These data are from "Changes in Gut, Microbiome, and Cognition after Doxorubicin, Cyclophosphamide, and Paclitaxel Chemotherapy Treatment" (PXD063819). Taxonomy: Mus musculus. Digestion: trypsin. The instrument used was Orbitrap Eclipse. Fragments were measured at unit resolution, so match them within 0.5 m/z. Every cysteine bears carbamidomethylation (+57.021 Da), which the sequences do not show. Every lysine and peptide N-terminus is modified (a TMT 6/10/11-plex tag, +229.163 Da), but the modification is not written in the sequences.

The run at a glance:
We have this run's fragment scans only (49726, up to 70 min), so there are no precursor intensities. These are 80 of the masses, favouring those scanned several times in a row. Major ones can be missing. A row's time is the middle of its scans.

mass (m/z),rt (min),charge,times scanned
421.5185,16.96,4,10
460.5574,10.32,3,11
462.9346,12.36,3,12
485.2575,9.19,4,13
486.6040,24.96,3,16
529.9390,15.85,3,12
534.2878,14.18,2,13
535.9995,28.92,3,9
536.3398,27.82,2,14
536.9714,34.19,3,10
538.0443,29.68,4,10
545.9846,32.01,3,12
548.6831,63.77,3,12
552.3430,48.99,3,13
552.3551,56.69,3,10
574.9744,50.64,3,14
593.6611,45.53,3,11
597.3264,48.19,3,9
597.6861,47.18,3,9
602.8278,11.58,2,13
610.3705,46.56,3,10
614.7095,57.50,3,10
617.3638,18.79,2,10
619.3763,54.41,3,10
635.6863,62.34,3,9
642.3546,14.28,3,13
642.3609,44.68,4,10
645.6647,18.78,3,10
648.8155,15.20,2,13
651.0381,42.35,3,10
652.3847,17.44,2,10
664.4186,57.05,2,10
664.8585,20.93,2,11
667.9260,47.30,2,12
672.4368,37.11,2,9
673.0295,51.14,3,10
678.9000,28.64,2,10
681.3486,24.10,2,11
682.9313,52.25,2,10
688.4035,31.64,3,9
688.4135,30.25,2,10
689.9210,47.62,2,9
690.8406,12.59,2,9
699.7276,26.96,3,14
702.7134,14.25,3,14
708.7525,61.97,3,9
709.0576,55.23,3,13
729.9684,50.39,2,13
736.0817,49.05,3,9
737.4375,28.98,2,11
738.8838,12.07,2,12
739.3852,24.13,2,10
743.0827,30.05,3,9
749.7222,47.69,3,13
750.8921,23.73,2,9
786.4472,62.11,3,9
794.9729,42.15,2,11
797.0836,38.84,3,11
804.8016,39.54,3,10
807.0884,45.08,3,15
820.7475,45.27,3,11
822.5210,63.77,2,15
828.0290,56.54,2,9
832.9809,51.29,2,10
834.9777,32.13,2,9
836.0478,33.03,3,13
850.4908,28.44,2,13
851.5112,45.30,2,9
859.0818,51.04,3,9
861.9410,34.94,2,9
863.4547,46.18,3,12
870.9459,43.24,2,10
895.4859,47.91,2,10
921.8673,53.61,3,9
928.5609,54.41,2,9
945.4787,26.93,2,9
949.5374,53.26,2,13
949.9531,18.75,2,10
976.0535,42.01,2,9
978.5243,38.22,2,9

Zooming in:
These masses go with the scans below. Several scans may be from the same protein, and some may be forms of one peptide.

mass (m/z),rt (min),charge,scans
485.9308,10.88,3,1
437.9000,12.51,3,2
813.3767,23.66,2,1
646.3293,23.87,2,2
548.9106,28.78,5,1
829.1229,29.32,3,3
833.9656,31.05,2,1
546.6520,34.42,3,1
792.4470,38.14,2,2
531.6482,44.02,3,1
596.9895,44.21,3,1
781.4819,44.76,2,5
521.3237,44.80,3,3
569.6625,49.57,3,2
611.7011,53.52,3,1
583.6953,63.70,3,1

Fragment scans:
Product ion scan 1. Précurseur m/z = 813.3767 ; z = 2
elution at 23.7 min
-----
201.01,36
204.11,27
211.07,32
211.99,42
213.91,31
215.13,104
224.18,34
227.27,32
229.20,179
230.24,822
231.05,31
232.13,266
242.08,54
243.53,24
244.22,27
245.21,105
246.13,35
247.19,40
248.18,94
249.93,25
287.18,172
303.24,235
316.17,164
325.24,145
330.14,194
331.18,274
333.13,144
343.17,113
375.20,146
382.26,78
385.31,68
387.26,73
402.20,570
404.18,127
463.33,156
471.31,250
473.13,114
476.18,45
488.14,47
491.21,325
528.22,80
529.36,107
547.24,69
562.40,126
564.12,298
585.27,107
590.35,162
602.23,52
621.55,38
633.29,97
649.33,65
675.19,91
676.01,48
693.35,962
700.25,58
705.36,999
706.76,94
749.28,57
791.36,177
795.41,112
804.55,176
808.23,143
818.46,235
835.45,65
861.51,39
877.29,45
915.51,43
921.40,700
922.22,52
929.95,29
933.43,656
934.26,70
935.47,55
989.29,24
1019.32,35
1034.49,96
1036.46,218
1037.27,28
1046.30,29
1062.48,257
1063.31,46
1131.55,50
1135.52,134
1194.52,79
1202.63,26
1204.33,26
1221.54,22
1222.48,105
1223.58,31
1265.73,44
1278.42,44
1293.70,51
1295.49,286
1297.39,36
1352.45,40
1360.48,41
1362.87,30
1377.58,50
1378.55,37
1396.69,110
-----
Call: TCVDIDECATGR
Posterior probability: 0.99
Could also be: none
Source protein: Nephronectin (Npnt, Q91V88)
Explained peaks:
b4: 705.36
y6: 693.35
y8: 921.40
b6: 933.43
b2: 491.21
y5: 564.12
y11: 1295.49
b1: 331.18
y2: 232.13
b7: 1062.48
b5: 818.46
a1: 303.24
y9: 1036.46
y7-NH3: 791.36
p-H2O^2+: 804.55
y3-NH3: 316.17
b3: 590.35
a2: 463.33
y3: 333.13
y7: 808.23
y10: 1135.52
y4: 404.18
a3: 562.40
b8: 1222.48
y2-NH3: 215.13
a7: 1034.49
y6-H2O: 675.19
a8: 1194.52
y4-NH3: 387.26
b6 13C: 934.26
y5-NH3: 547.24
y8 13C: 922.22
b9: 1293.70
y6-H2O 13C: 676.01
b7 13C: 1063.31
y11-NH3: 1278.42
b6-H2O: 915.51
y9-NH3: 1019.32
b8 13C: 1223.58
y9 13C: 1037.27

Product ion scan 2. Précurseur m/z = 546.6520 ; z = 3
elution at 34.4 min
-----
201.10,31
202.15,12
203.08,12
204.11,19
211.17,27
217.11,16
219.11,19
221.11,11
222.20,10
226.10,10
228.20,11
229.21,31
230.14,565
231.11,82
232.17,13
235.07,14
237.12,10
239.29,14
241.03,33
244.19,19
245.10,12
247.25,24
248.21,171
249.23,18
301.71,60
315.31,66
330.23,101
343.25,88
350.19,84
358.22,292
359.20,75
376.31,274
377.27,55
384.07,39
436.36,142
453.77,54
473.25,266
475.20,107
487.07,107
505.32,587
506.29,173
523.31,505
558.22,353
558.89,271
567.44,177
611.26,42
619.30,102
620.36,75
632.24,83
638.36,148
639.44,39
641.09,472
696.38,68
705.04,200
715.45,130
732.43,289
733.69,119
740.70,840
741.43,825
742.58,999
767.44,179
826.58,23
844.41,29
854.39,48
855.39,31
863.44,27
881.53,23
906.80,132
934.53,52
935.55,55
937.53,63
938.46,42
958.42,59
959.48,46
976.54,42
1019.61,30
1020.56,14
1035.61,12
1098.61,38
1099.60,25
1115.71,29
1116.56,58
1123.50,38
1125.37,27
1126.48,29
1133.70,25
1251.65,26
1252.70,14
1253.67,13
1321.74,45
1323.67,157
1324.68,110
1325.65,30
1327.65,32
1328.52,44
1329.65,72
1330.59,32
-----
Call: QFPIREDFK
Posterior probability: 0.99
Could also be: none
Source protein: Heparin cofactor 2 (Serpind1, P49182)
Explained peaks:
b2: 505.32
y2: 523.31
y8^2+: 641.09
b7^2+: 558.22
b1 or b4^2+: 358.22
y1: 376.31
y4: 767.44
y7^2+: 567.44
y3: 638.36
b5^2+: 436.36
b4: 715.45
a1: 330.23
y1 13C: 377.27
y3 13C: 639.44
b7-NH3: 1098.61
y6-NH3: 1019.61
b7: 1115.71
y7: 1133.70
b7-NH3 13C: 1099.60
y6-NH3 13C: 1020.56

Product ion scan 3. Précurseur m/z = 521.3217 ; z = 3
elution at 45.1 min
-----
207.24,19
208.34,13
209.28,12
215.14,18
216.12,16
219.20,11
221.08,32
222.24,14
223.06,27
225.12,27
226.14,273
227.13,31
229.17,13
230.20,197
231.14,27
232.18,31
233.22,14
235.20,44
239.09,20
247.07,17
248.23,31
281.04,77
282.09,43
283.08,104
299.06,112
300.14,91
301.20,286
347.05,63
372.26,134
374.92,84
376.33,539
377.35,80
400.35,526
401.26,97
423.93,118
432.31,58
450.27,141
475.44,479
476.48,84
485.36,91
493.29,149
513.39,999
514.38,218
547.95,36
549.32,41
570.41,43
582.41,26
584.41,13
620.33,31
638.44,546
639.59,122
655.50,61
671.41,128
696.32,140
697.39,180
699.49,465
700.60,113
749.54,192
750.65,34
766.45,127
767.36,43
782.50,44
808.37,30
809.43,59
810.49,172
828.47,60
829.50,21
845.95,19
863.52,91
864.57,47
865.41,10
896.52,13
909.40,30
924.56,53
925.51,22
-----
Call: AVIWPQYVK
Posterior probability: 0.99
Could also be: none
Source protein: Growth hormone-inducible transmembrane protein (Ghitm, Q91VC9)
Explained peaks:
b3: 513.39
y3: 638.44
y1: 376.33
b2: 400.35
y2: 475.44
b4: 699.49
b1: 301.20
b3 13C: 514.38
a2: 372.26
y4: 766.45
y3 13C: 639.59
b4 13C: 700.60
b2 13C: 401.26
a3: 485.36
y5: 863.52
y2 13C: 476.48
y1 13C: 377.35
y5^2+: 432.31
b6: 924.56
y5 13C: 864.57
y4 13C: 767.36
b6 13C: 925.51

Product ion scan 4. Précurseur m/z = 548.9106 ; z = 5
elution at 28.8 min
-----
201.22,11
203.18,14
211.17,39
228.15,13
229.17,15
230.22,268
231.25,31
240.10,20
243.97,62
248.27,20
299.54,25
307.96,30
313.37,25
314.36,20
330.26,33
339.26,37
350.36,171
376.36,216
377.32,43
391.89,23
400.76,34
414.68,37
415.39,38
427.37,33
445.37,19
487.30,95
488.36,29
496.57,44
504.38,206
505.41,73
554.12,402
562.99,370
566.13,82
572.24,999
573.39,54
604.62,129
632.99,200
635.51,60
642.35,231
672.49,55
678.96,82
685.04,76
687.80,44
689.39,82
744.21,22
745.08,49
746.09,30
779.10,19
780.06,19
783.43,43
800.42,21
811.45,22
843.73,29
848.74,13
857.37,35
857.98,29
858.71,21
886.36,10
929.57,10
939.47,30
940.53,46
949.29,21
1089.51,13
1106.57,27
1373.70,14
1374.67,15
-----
Call: VRVDEYDYSKPIQGQQK
Posterior probability: 0.99
Could also be: none
Source protein: Succinate dehydrogenase [ubiquinone] flavoprotein subunit, mitochondrial (Sdha, Q8K2B3)
Explained peaks:
b10^3+: 572.24
b7^2+: 554.12
b12^3+: 642.35
y1: 376.36
y2: 504.38
b4^2+: 350.36
b11^3+: 604.62
y2-NH3: 487.30
b10-H2O^3+ or b3-H2O: 566.13
y4: 689.39
b9^2+: 678.96
y2 13C: 505.41
b8^2+: 635.51
y4-NH3: 672.49
y1 13C: 377.32
y2-NH3 13C: 488.36
b7: 1106.57
b5-NH3: 811.45

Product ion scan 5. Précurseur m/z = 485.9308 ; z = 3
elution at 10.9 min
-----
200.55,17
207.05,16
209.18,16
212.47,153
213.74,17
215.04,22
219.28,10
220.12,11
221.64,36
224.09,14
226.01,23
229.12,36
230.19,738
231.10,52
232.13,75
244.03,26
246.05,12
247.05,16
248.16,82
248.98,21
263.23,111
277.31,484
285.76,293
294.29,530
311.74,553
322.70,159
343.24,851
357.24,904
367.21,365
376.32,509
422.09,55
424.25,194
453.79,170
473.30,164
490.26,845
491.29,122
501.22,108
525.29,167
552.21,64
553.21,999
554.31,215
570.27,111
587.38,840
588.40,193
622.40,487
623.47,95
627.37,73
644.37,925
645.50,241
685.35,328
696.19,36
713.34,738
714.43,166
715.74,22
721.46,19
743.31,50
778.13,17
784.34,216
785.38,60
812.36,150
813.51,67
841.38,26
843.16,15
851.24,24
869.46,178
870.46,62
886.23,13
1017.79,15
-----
Call: HGECVGPNK
Posterior probability: 0.99
Could also be: none
Source protein: Nephronectin (Npnt, Q91V88)
Explained peaks:
b3: 553.21
y4: 644.37
b4^2+: 357.24
y2: 490.26
y3: 587.38
b4: 713.34
y3^2+: 294.29
y1: 376.32
b3^2+: 277.31
b1: 367.21
y4 13C: 645.50
b3 13C: 554.31
b2: 424.25
y3 13C: 588.40
b6: 869.46
a3: 525.29
b4 13C: 714.43
y2-NH3: 473.30
y4^2+: 322.70
b5: 812.36
y2 13C: 491.29
y3-NH3: 570.27
y4-NH3: 627.37
b5 13C: 813.51
b6 13C: 870.46
y5: 743.31

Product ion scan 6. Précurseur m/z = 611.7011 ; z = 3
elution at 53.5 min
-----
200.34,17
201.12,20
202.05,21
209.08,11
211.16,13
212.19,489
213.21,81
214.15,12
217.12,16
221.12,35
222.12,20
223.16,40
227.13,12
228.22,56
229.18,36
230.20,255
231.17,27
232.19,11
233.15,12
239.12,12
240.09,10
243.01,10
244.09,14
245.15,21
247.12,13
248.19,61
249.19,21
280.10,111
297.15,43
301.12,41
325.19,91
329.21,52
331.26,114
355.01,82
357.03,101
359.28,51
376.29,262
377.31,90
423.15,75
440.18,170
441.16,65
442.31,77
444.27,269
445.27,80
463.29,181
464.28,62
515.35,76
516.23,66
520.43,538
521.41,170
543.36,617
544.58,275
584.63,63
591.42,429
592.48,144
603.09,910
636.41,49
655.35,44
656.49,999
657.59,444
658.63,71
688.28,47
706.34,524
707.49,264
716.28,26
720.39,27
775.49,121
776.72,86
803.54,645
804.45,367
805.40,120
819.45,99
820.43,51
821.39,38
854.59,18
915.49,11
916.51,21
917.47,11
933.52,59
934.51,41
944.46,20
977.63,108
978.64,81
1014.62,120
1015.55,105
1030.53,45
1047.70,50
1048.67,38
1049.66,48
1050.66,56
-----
Call: TLVLFPNIDAGSK
Posterior probability: 0.99
Could also be: none
Source protein: Bifunctional UDP-N-acetylglucosamine 2-epimerase/N-acetylmannosamine kinase (Gne, Q91WG8)
Explained peaks:
b4: 656.49
b5: 803.54
b3: 543.36
y3: 520.43
y5: 706.34
y4: 591.42
b5 13C: 804.45
b2: 444.27
y5 13C: 707.49
y1: 376.29
y2: 463.29
y3 13C: 521.41
y4 13C: 592.48
b7: 1014.62
b1: 331.26
y6: 819.45
y1 13C: 377.31
a3: 515.35
y2 13C: 464.28
y7: 933.52
y1-NH3: 359.28
y6 13C: 820.43
y8: 1030.53
y7 13C: 934.51
b12-H2O^2+: 720.39
y7-NH3: 916.51
y7-NH3 13C: 917.47

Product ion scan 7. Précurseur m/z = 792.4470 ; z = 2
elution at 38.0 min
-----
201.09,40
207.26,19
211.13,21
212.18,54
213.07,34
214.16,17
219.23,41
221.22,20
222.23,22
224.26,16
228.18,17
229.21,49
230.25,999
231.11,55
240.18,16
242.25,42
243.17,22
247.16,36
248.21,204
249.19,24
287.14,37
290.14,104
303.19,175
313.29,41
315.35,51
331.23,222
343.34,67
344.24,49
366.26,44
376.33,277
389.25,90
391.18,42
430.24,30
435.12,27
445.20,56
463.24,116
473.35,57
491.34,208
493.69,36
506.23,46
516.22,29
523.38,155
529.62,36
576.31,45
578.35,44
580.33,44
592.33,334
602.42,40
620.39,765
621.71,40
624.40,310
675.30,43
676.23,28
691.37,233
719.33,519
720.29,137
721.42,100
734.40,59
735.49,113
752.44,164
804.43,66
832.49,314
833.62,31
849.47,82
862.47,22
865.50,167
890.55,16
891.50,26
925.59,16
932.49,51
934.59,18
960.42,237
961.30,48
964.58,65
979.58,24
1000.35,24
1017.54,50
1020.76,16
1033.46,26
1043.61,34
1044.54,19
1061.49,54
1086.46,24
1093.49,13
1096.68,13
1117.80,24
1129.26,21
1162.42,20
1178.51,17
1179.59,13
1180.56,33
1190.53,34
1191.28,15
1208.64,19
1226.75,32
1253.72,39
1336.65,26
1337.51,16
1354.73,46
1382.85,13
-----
Call: TCEVLQTFK
Posterior probability: 0.99
Could also be: none
Source protein: Leukocyte elastase inhibitor (Serpinb9, O08797)
Explained peaks:
b3: 620.39
b4: 719.33
a3: 592.33
b5: 832.49
y3: 624.40
y1: 376.33
b6: 960.42
a4: 691.37
b1: 331.23
b2: 491.34
a1: 303.19
y5: 865.50
y4: 752.44
y2: 523.38
b4 13C: 720.29
a2: 463.24
y4-NH3: 735.49
a5: 804.43
y6: 964.58
y4-H2O: 734.40
b2-H2O: 473.35
b7: 1061.49
a6: 932.49
b6 13C: 961.30
y2-NH3: 506.23
b3-H2O: 602.42
y8: 1253.72
b7-H2O: 1043.61
b8-H2O: 1190.53
b5 13C: 833.62
b8: 1208.64

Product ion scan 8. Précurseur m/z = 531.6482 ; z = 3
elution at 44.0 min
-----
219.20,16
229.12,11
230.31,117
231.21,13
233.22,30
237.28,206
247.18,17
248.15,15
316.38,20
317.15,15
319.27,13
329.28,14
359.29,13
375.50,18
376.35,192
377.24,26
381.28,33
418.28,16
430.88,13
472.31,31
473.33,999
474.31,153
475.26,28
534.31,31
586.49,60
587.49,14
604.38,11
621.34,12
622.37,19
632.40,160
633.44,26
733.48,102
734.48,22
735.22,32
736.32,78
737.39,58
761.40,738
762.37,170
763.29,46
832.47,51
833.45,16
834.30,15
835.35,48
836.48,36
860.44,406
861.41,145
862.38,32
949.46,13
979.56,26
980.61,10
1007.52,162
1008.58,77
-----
Call: STDVEVFLPK
Posterior probability: 0.99
Could also be: none
Source protein: Leukocyte elastase inhibitor (Serpinb9, O08797)
Explained peaks:
y2: 473.33
b5: 761.40
b6: 860.44
y2^2+: 237.28
y1: 376.35
b5 13C: 762.37
b7: 1007.52
b4: 632.40
y2 13C: 474.31
b6 13C: 861.41
y4: 733.48
b7 13C: 1008.58
y3: 586.49
y5: 832.47
b5^2+: 381.28
y6-H2O^2+: 472.31
b4 13C: 633.44
y1 13C: 377.24
y4 13C: 734.48
y5 13C: 833.45
y3 13C: 587.49

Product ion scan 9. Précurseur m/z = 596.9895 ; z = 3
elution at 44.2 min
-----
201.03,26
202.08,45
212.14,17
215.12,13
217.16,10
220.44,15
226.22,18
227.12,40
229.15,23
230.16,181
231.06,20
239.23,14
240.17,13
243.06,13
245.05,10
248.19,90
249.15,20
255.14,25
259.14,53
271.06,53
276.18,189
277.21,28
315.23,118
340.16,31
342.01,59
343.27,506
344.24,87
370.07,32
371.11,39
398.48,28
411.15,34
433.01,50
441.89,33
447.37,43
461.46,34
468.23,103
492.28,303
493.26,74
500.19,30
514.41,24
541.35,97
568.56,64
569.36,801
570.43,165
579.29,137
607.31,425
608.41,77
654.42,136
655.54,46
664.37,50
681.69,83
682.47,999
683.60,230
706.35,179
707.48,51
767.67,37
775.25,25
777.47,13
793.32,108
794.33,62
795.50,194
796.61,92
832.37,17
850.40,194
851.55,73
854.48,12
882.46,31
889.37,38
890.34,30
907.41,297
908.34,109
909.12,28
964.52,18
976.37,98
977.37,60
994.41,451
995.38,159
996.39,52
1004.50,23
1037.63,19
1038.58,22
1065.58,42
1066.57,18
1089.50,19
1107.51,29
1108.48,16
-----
Call: IPELLSGGSVDSETR
Posterior probability: 0.99
Could also be: none
Source protein: Leukocyte elastase inhibitor (Serpinb9, O08797)
Explained peaks:
b4: 682.47
b3: 569.36
b1: 343.27
y10: 994.41
y5: 607.31
y4: 492.28
y9: 907.41
b4 13C: 683.60
b5: 795.50
y8: 850.40
y2: 276.18
y6: 706.35
b3 13C: 570.43
y10 13C: 995.38
a4: 654.42
a1: 315.23
y9 13C: 908.34
y7: 793.32
a3: 541.35
b5 13C: 796.61
y5 13C: 608.41
y4 13C: 493.26
y8 13C: 851.55
y7 13C: 794.33
y2-NH3: 259.14
y6 13C: 707.48
b9-H2O: 1065.58
y9-H2O: 889.37
b6: 882.46
y11: 1107.51
b9-H2O 13C: 1066.57
y11 13C: 1108.48

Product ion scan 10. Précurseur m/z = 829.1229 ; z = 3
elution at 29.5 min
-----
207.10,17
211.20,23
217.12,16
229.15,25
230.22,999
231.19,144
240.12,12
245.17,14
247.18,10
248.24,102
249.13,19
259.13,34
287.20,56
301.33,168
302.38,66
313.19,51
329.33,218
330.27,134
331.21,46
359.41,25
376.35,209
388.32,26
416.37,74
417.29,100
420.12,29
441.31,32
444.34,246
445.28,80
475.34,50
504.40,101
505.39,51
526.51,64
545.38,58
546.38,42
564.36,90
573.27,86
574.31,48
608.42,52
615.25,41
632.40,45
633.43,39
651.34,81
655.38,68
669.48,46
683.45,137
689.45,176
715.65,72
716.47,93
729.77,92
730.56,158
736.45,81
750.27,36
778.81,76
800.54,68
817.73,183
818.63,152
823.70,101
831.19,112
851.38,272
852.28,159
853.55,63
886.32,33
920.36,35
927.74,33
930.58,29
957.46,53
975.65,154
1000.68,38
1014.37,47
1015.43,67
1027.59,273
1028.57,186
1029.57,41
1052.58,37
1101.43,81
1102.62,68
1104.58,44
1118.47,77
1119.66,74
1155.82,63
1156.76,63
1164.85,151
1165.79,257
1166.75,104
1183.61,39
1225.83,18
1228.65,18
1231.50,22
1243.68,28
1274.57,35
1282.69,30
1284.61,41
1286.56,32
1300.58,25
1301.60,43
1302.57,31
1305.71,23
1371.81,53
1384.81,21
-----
Compared with scan 4, this peptide measures about 255.17 Da lighter. The peaks in common include scan 4's y1, y2 and y4. Shifted by that mass: scan 4's b7 to 851.38 (b5 here).
Call: VDEYDYSKPIQGQQK
Posterior probability: 0.99
Could also be: none
Source protein: Succinate dehydrogenase [ubiquinone] flavoprotein subunit, mitochondrial (Sdha, Q8K2B3)
Explained peaks:
y7: 1027.59
b5: 851.38
b2: 444.34
b1: 329.33
y1: 376.35
y7 13C: 1028.57
y4: 689.45
a1: 301.33
b5 13C: 852.28
y2: 504.40
b8^2+: 729.77
b3: 573.27
b7: 1101.43
b4: 736.45
b2 13C: 445.28
a2: 416.37
b7 13C: 1102.62
y5-NH3: 800.54
a3: 545.38
y3: 632.40
b12^2+: 927.74
y6: 930.58

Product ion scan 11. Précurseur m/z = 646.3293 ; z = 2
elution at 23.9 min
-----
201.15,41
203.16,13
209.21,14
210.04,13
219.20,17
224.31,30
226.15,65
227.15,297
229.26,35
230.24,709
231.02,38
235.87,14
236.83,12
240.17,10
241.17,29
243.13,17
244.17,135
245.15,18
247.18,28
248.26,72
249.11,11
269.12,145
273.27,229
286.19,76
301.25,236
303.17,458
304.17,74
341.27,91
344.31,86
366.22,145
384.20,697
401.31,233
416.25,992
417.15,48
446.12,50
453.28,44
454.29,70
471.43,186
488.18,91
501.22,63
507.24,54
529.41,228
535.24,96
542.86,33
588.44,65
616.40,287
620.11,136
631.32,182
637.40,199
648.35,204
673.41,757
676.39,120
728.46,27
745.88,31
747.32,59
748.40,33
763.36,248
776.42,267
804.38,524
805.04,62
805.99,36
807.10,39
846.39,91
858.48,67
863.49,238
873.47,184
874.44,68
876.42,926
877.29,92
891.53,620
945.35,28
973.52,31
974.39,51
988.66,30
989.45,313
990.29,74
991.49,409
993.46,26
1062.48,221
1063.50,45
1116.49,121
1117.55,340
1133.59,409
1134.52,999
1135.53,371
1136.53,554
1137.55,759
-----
Call: ADLSGMSPER
Posterior probability: 0.99
Could also be: none
Source protein: Leukocyte elastase inhibitor (Serpinb9, O08797)
Explained peaks:
b2: 416.25
y8: 876.42
b5: 673.41
y3-NH3: 384.20
b7: 891.53
b6: 804.38
y9: 991.49
b9: 1117.55
b4: 616.40
a6: 776.42
y7: 763.36
a7: 863.49
b1: 301.25
y3: 401.31
a1: 273.27
b3: 529.41
p-H2O^2+: 637.40
b7-H2O: 873.47
y6: 676.39
y8 13C: 877.29
y4: 488.18
y2-H2O: 286.19
y2: 304.17
b7-H2O 13C: 874.44
y8-H2O: 858.48
a4: 588.44
y9-NH3: 974.39
b2 13C: 417.15
y9-H2O: 973.52
b8: 988.66

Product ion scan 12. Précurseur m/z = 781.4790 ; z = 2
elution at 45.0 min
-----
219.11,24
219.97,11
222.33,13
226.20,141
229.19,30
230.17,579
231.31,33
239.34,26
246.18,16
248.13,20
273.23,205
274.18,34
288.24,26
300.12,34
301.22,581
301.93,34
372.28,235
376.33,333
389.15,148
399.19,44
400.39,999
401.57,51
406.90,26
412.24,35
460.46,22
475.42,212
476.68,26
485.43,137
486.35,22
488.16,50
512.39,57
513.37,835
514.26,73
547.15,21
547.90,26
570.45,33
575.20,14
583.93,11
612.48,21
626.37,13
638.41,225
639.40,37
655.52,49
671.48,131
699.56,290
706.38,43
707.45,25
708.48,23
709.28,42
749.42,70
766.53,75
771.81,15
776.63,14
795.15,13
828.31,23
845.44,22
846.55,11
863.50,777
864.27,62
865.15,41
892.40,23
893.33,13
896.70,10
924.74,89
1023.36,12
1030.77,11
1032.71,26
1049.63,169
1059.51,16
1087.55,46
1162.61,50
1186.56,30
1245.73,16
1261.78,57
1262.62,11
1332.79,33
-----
Same neutral mass as scan 3, at another charge and at about the same time. Recurring here: scan 3's b3, b4, b6, y1, y2, y3, y4 and y5.
Call: AVIWPQYVK
Posterior probability: 0.99
Could also be: none
Source protein: Growth hormone-inducible transmembrane protein (Ghitm, Q91VC9)
Explained peaks:
b2: 400.39
b3: 513.37
y5: 863.50
b1: 301.22
y1: 376.33
b4: 699.56
a2: 372.28
y3: 638.41
y2: 475.42
a1: 273.23
y6: 1049.63
a3: 485.43
a4: 671.48
b6: 924.74
y4: 766.53
b3 13C: 514.26
y4-NH3: 749.42
y8: 1261.78
b2 13C: 401.57
b7: 1087.55
y3 13C: 639.40
y8 13C: 1262.62

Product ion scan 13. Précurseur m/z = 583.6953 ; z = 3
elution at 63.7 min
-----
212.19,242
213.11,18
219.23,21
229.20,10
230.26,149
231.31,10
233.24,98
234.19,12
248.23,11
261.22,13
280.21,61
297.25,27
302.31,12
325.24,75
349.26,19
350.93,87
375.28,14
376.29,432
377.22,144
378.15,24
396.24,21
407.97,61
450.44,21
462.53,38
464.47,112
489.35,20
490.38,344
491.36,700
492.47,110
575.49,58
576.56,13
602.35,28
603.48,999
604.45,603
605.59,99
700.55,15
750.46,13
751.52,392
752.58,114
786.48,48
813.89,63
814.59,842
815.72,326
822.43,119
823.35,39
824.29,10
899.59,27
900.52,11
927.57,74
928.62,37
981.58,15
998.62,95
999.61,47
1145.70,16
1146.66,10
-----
Call: FLIPNLAFIDK
Posterior probability: 0.99
Could also be: none
Source protein: Protein NipSnap homolog 3B (Nipsnap3b, Q9CQE1)
Explained peaks:
b3: 603.48
b5: 814.59
y2: 491.36
y3: 604.45
y1: 376.29
y4: 751.52
b2: 490.38
b5 13C: 815.72
y5: 822.43
y4 13C: 752.58
b6^2+: 464.47
y2 13C: 492.47
y3 13C: 605.59
b7: 998.62
b4^2+: 350.93
b6: 927.57
b5^2+: 407.97
a3: 575.49
b7 13C: 999.61
y5 13C: 823.35
b6 13C: 928.62
b8: 1145.70
b4: 700.55

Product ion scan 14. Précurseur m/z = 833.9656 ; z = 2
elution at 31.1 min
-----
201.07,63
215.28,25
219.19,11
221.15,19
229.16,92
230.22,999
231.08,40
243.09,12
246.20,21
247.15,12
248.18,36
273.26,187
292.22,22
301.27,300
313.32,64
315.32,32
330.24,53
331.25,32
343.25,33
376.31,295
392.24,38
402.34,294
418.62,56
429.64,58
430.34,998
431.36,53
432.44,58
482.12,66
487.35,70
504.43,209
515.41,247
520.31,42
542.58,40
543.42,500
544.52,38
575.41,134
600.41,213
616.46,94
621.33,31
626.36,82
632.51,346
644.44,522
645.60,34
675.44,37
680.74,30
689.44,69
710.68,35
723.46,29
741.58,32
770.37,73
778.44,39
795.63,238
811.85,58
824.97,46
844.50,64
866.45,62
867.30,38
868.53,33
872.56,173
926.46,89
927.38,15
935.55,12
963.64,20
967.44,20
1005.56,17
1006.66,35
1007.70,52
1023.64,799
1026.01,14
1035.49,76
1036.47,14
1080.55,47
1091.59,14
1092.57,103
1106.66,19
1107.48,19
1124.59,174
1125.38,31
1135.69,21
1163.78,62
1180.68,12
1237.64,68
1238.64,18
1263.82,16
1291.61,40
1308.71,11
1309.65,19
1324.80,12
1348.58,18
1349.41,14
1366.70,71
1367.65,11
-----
Call: AEITPMYGAQK
Posterior probability: 0.99
Could also be: none
Source protein: Growth hormone-inducible transmembrane protein (Ghitm, Q91VC9)
Explained peaks:
b2: 430.34
y7: 1023.64
b4: 644.44
b3: 543.42
y4: 632.51
b1: 301.27
y1: 376.31
a2: 402.34
a3: 515.41
y5: 795.63
y2: 504.43
a1: 273.26
y8: 1124.59
b6: 872.56
y3: 575.41
b8: 1092.57
a4: 616.46
y6: 926.46
b4-H2O: 626.36
b7: 1035.49
y10: 1366.70
y2-NH3: 487.35
y9: 1237.64
a6: 844.50
b9: 1163.78
b2 13C: 431.36
p-H2O^2+: 824.97
b10: 1291.61
y5-NH3: 778.44
b3 13C: 544.52
y7-NH3: 1006.66
b4 13C: 645.60
b5: 741.58
b5-H2O: 723.46
a9: 1135.69
y8-H2O: 1106.66
y9 13C: 1238.64
y6 13C: 927.38
b7 13C: 1036.47
y10 13C: 1367.65

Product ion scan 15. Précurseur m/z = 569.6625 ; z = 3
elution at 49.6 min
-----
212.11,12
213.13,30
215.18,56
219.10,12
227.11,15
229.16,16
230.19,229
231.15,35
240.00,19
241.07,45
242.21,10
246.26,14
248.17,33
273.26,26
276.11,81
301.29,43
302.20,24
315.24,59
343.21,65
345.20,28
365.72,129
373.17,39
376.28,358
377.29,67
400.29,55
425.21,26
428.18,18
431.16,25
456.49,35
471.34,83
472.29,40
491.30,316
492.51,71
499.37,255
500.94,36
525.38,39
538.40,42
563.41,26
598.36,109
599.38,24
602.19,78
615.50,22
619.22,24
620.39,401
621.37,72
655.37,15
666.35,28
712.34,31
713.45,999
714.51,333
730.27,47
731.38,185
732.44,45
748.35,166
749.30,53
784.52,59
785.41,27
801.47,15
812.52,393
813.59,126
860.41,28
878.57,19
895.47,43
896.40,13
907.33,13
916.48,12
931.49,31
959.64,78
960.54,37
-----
Call: LGVVDVFQEDK
Posterior probability: 0.99
Could also be: none
Source protein: Leukocyte elastase inhibitor (Serpinb9, O08797)
Explained peaks:
b5: 713.45
y3: 620.39
b6: 812.52
y1: 376.28
b5 13C: 714.51
y2: 491.30
b3: 499.37
y4-NH3: 731.38
y4: 748.35
b6 13C: 813.59
b4: 598.36
a3 or b7-H2O^2+: 471.34
b7: 959.64
y3 13C: 621.37
y1 13C: 377.29
b1: 343.21
a1: 315.24
b2: 400.29
y4 13C: 749.30
y4-NH3 13C: 732.44
y5: 895.47
b7 13C: 960.54
b10^2+: 666.35
b4 13C: 599.38
y5 13C: 896.40

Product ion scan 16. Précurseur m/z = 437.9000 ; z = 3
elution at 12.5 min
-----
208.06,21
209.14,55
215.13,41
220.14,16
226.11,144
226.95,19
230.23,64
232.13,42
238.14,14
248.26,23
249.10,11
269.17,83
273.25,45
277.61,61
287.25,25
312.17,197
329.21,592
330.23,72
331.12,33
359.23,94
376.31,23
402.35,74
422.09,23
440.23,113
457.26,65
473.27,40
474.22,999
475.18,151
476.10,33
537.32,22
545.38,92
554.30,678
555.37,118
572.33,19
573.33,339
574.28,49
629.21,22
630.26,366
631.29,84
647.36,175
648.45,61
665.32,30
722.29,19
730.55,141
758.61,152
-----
Call: EDVGQPQPGR
Posterior probability: 0.99
Could also be: none
Source protein: Transgelin-2 (Tagln2, Q9WVA4)
Explained peaks:
b2: 474.22
y5: 554.30
y3: 329.21
b4: 630.26
b3: 573.33
y3-NH3: 312.17
b2 13C: 475.18
y5 13C: 555.37
y4-NH3: 440.23
b1: 359.23
a3: 545.38
b4 13C: 631.29
y4: 457.26
y5^2+: 277.61
b3 13C: 574.28
y2: 232.13
y2-NH3: 215.13
y6-NH3: 665.32
y5-NH3: 537.32

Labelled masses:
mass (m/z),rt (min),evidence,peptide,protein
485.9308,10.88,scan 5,HGECVGPNK,Npnt
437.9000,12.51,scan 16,EDVGQPQPGR,Tagln2
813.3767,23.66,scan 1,TCVDIDECATGR,Npnt
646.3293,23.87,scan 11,ADLSGMSPER,Serpinb9
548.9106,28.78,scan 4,VRVDEYDYSKPIQGQQK,Sdha
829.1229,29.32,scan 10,VDEYDYSKPIQGQQK,Sdha
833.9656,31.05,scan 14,AEITPMYGAQK,Ghitm
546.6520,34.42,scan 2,QFPIREDFK,Serpind1
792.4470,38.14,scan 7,TCEVLQTFK,Serpinb9
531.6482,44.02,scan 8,STDVEVFLPK,Serpinb9
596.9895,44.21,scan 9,IPELLSGGSVDSETR,Serpinb9
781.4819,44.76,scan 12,AVIWPQYVK,Ghitm
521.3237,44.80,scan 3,AVIWPQYVK,Ghitm
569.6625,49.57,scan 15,LGVVDVFQEDK,Serpinb9
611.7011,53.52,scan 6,TLVLFPNIDAGSK,Gne
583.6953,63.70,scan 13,FLIPNLAFIDK,Nipsnap3b

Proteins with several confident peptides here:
- Scans 1 and 5: 2 peptides of Nephronectin (Npnt, Q91V88). These scans cover residues 66-74 and 166-177 of its 561 residues.
- Scans 3, 12 and 14: 2 peptides of Growth hormone-inducible transmembrane protein (Ghitm, Q91VC9). These scans cover residues 114-122 and 303-313 of its 346 residues.
- Scans 4 and 10: 2 peptides of Succinate dehydrogenase [ubiquinone] flavoprotein subunit, mitochondrial (Sdha, Q8K2B3). These scans cover residues 599-615 of its 664 residues.
- Scans 7, 8, 9, 11 and 15: 5 peptides of Leukocyte elastase inhibitor (Serpinb9, O08797). These scans cover residues 97-105, 144-158, 262-271 and 287-307 of its 374 residues.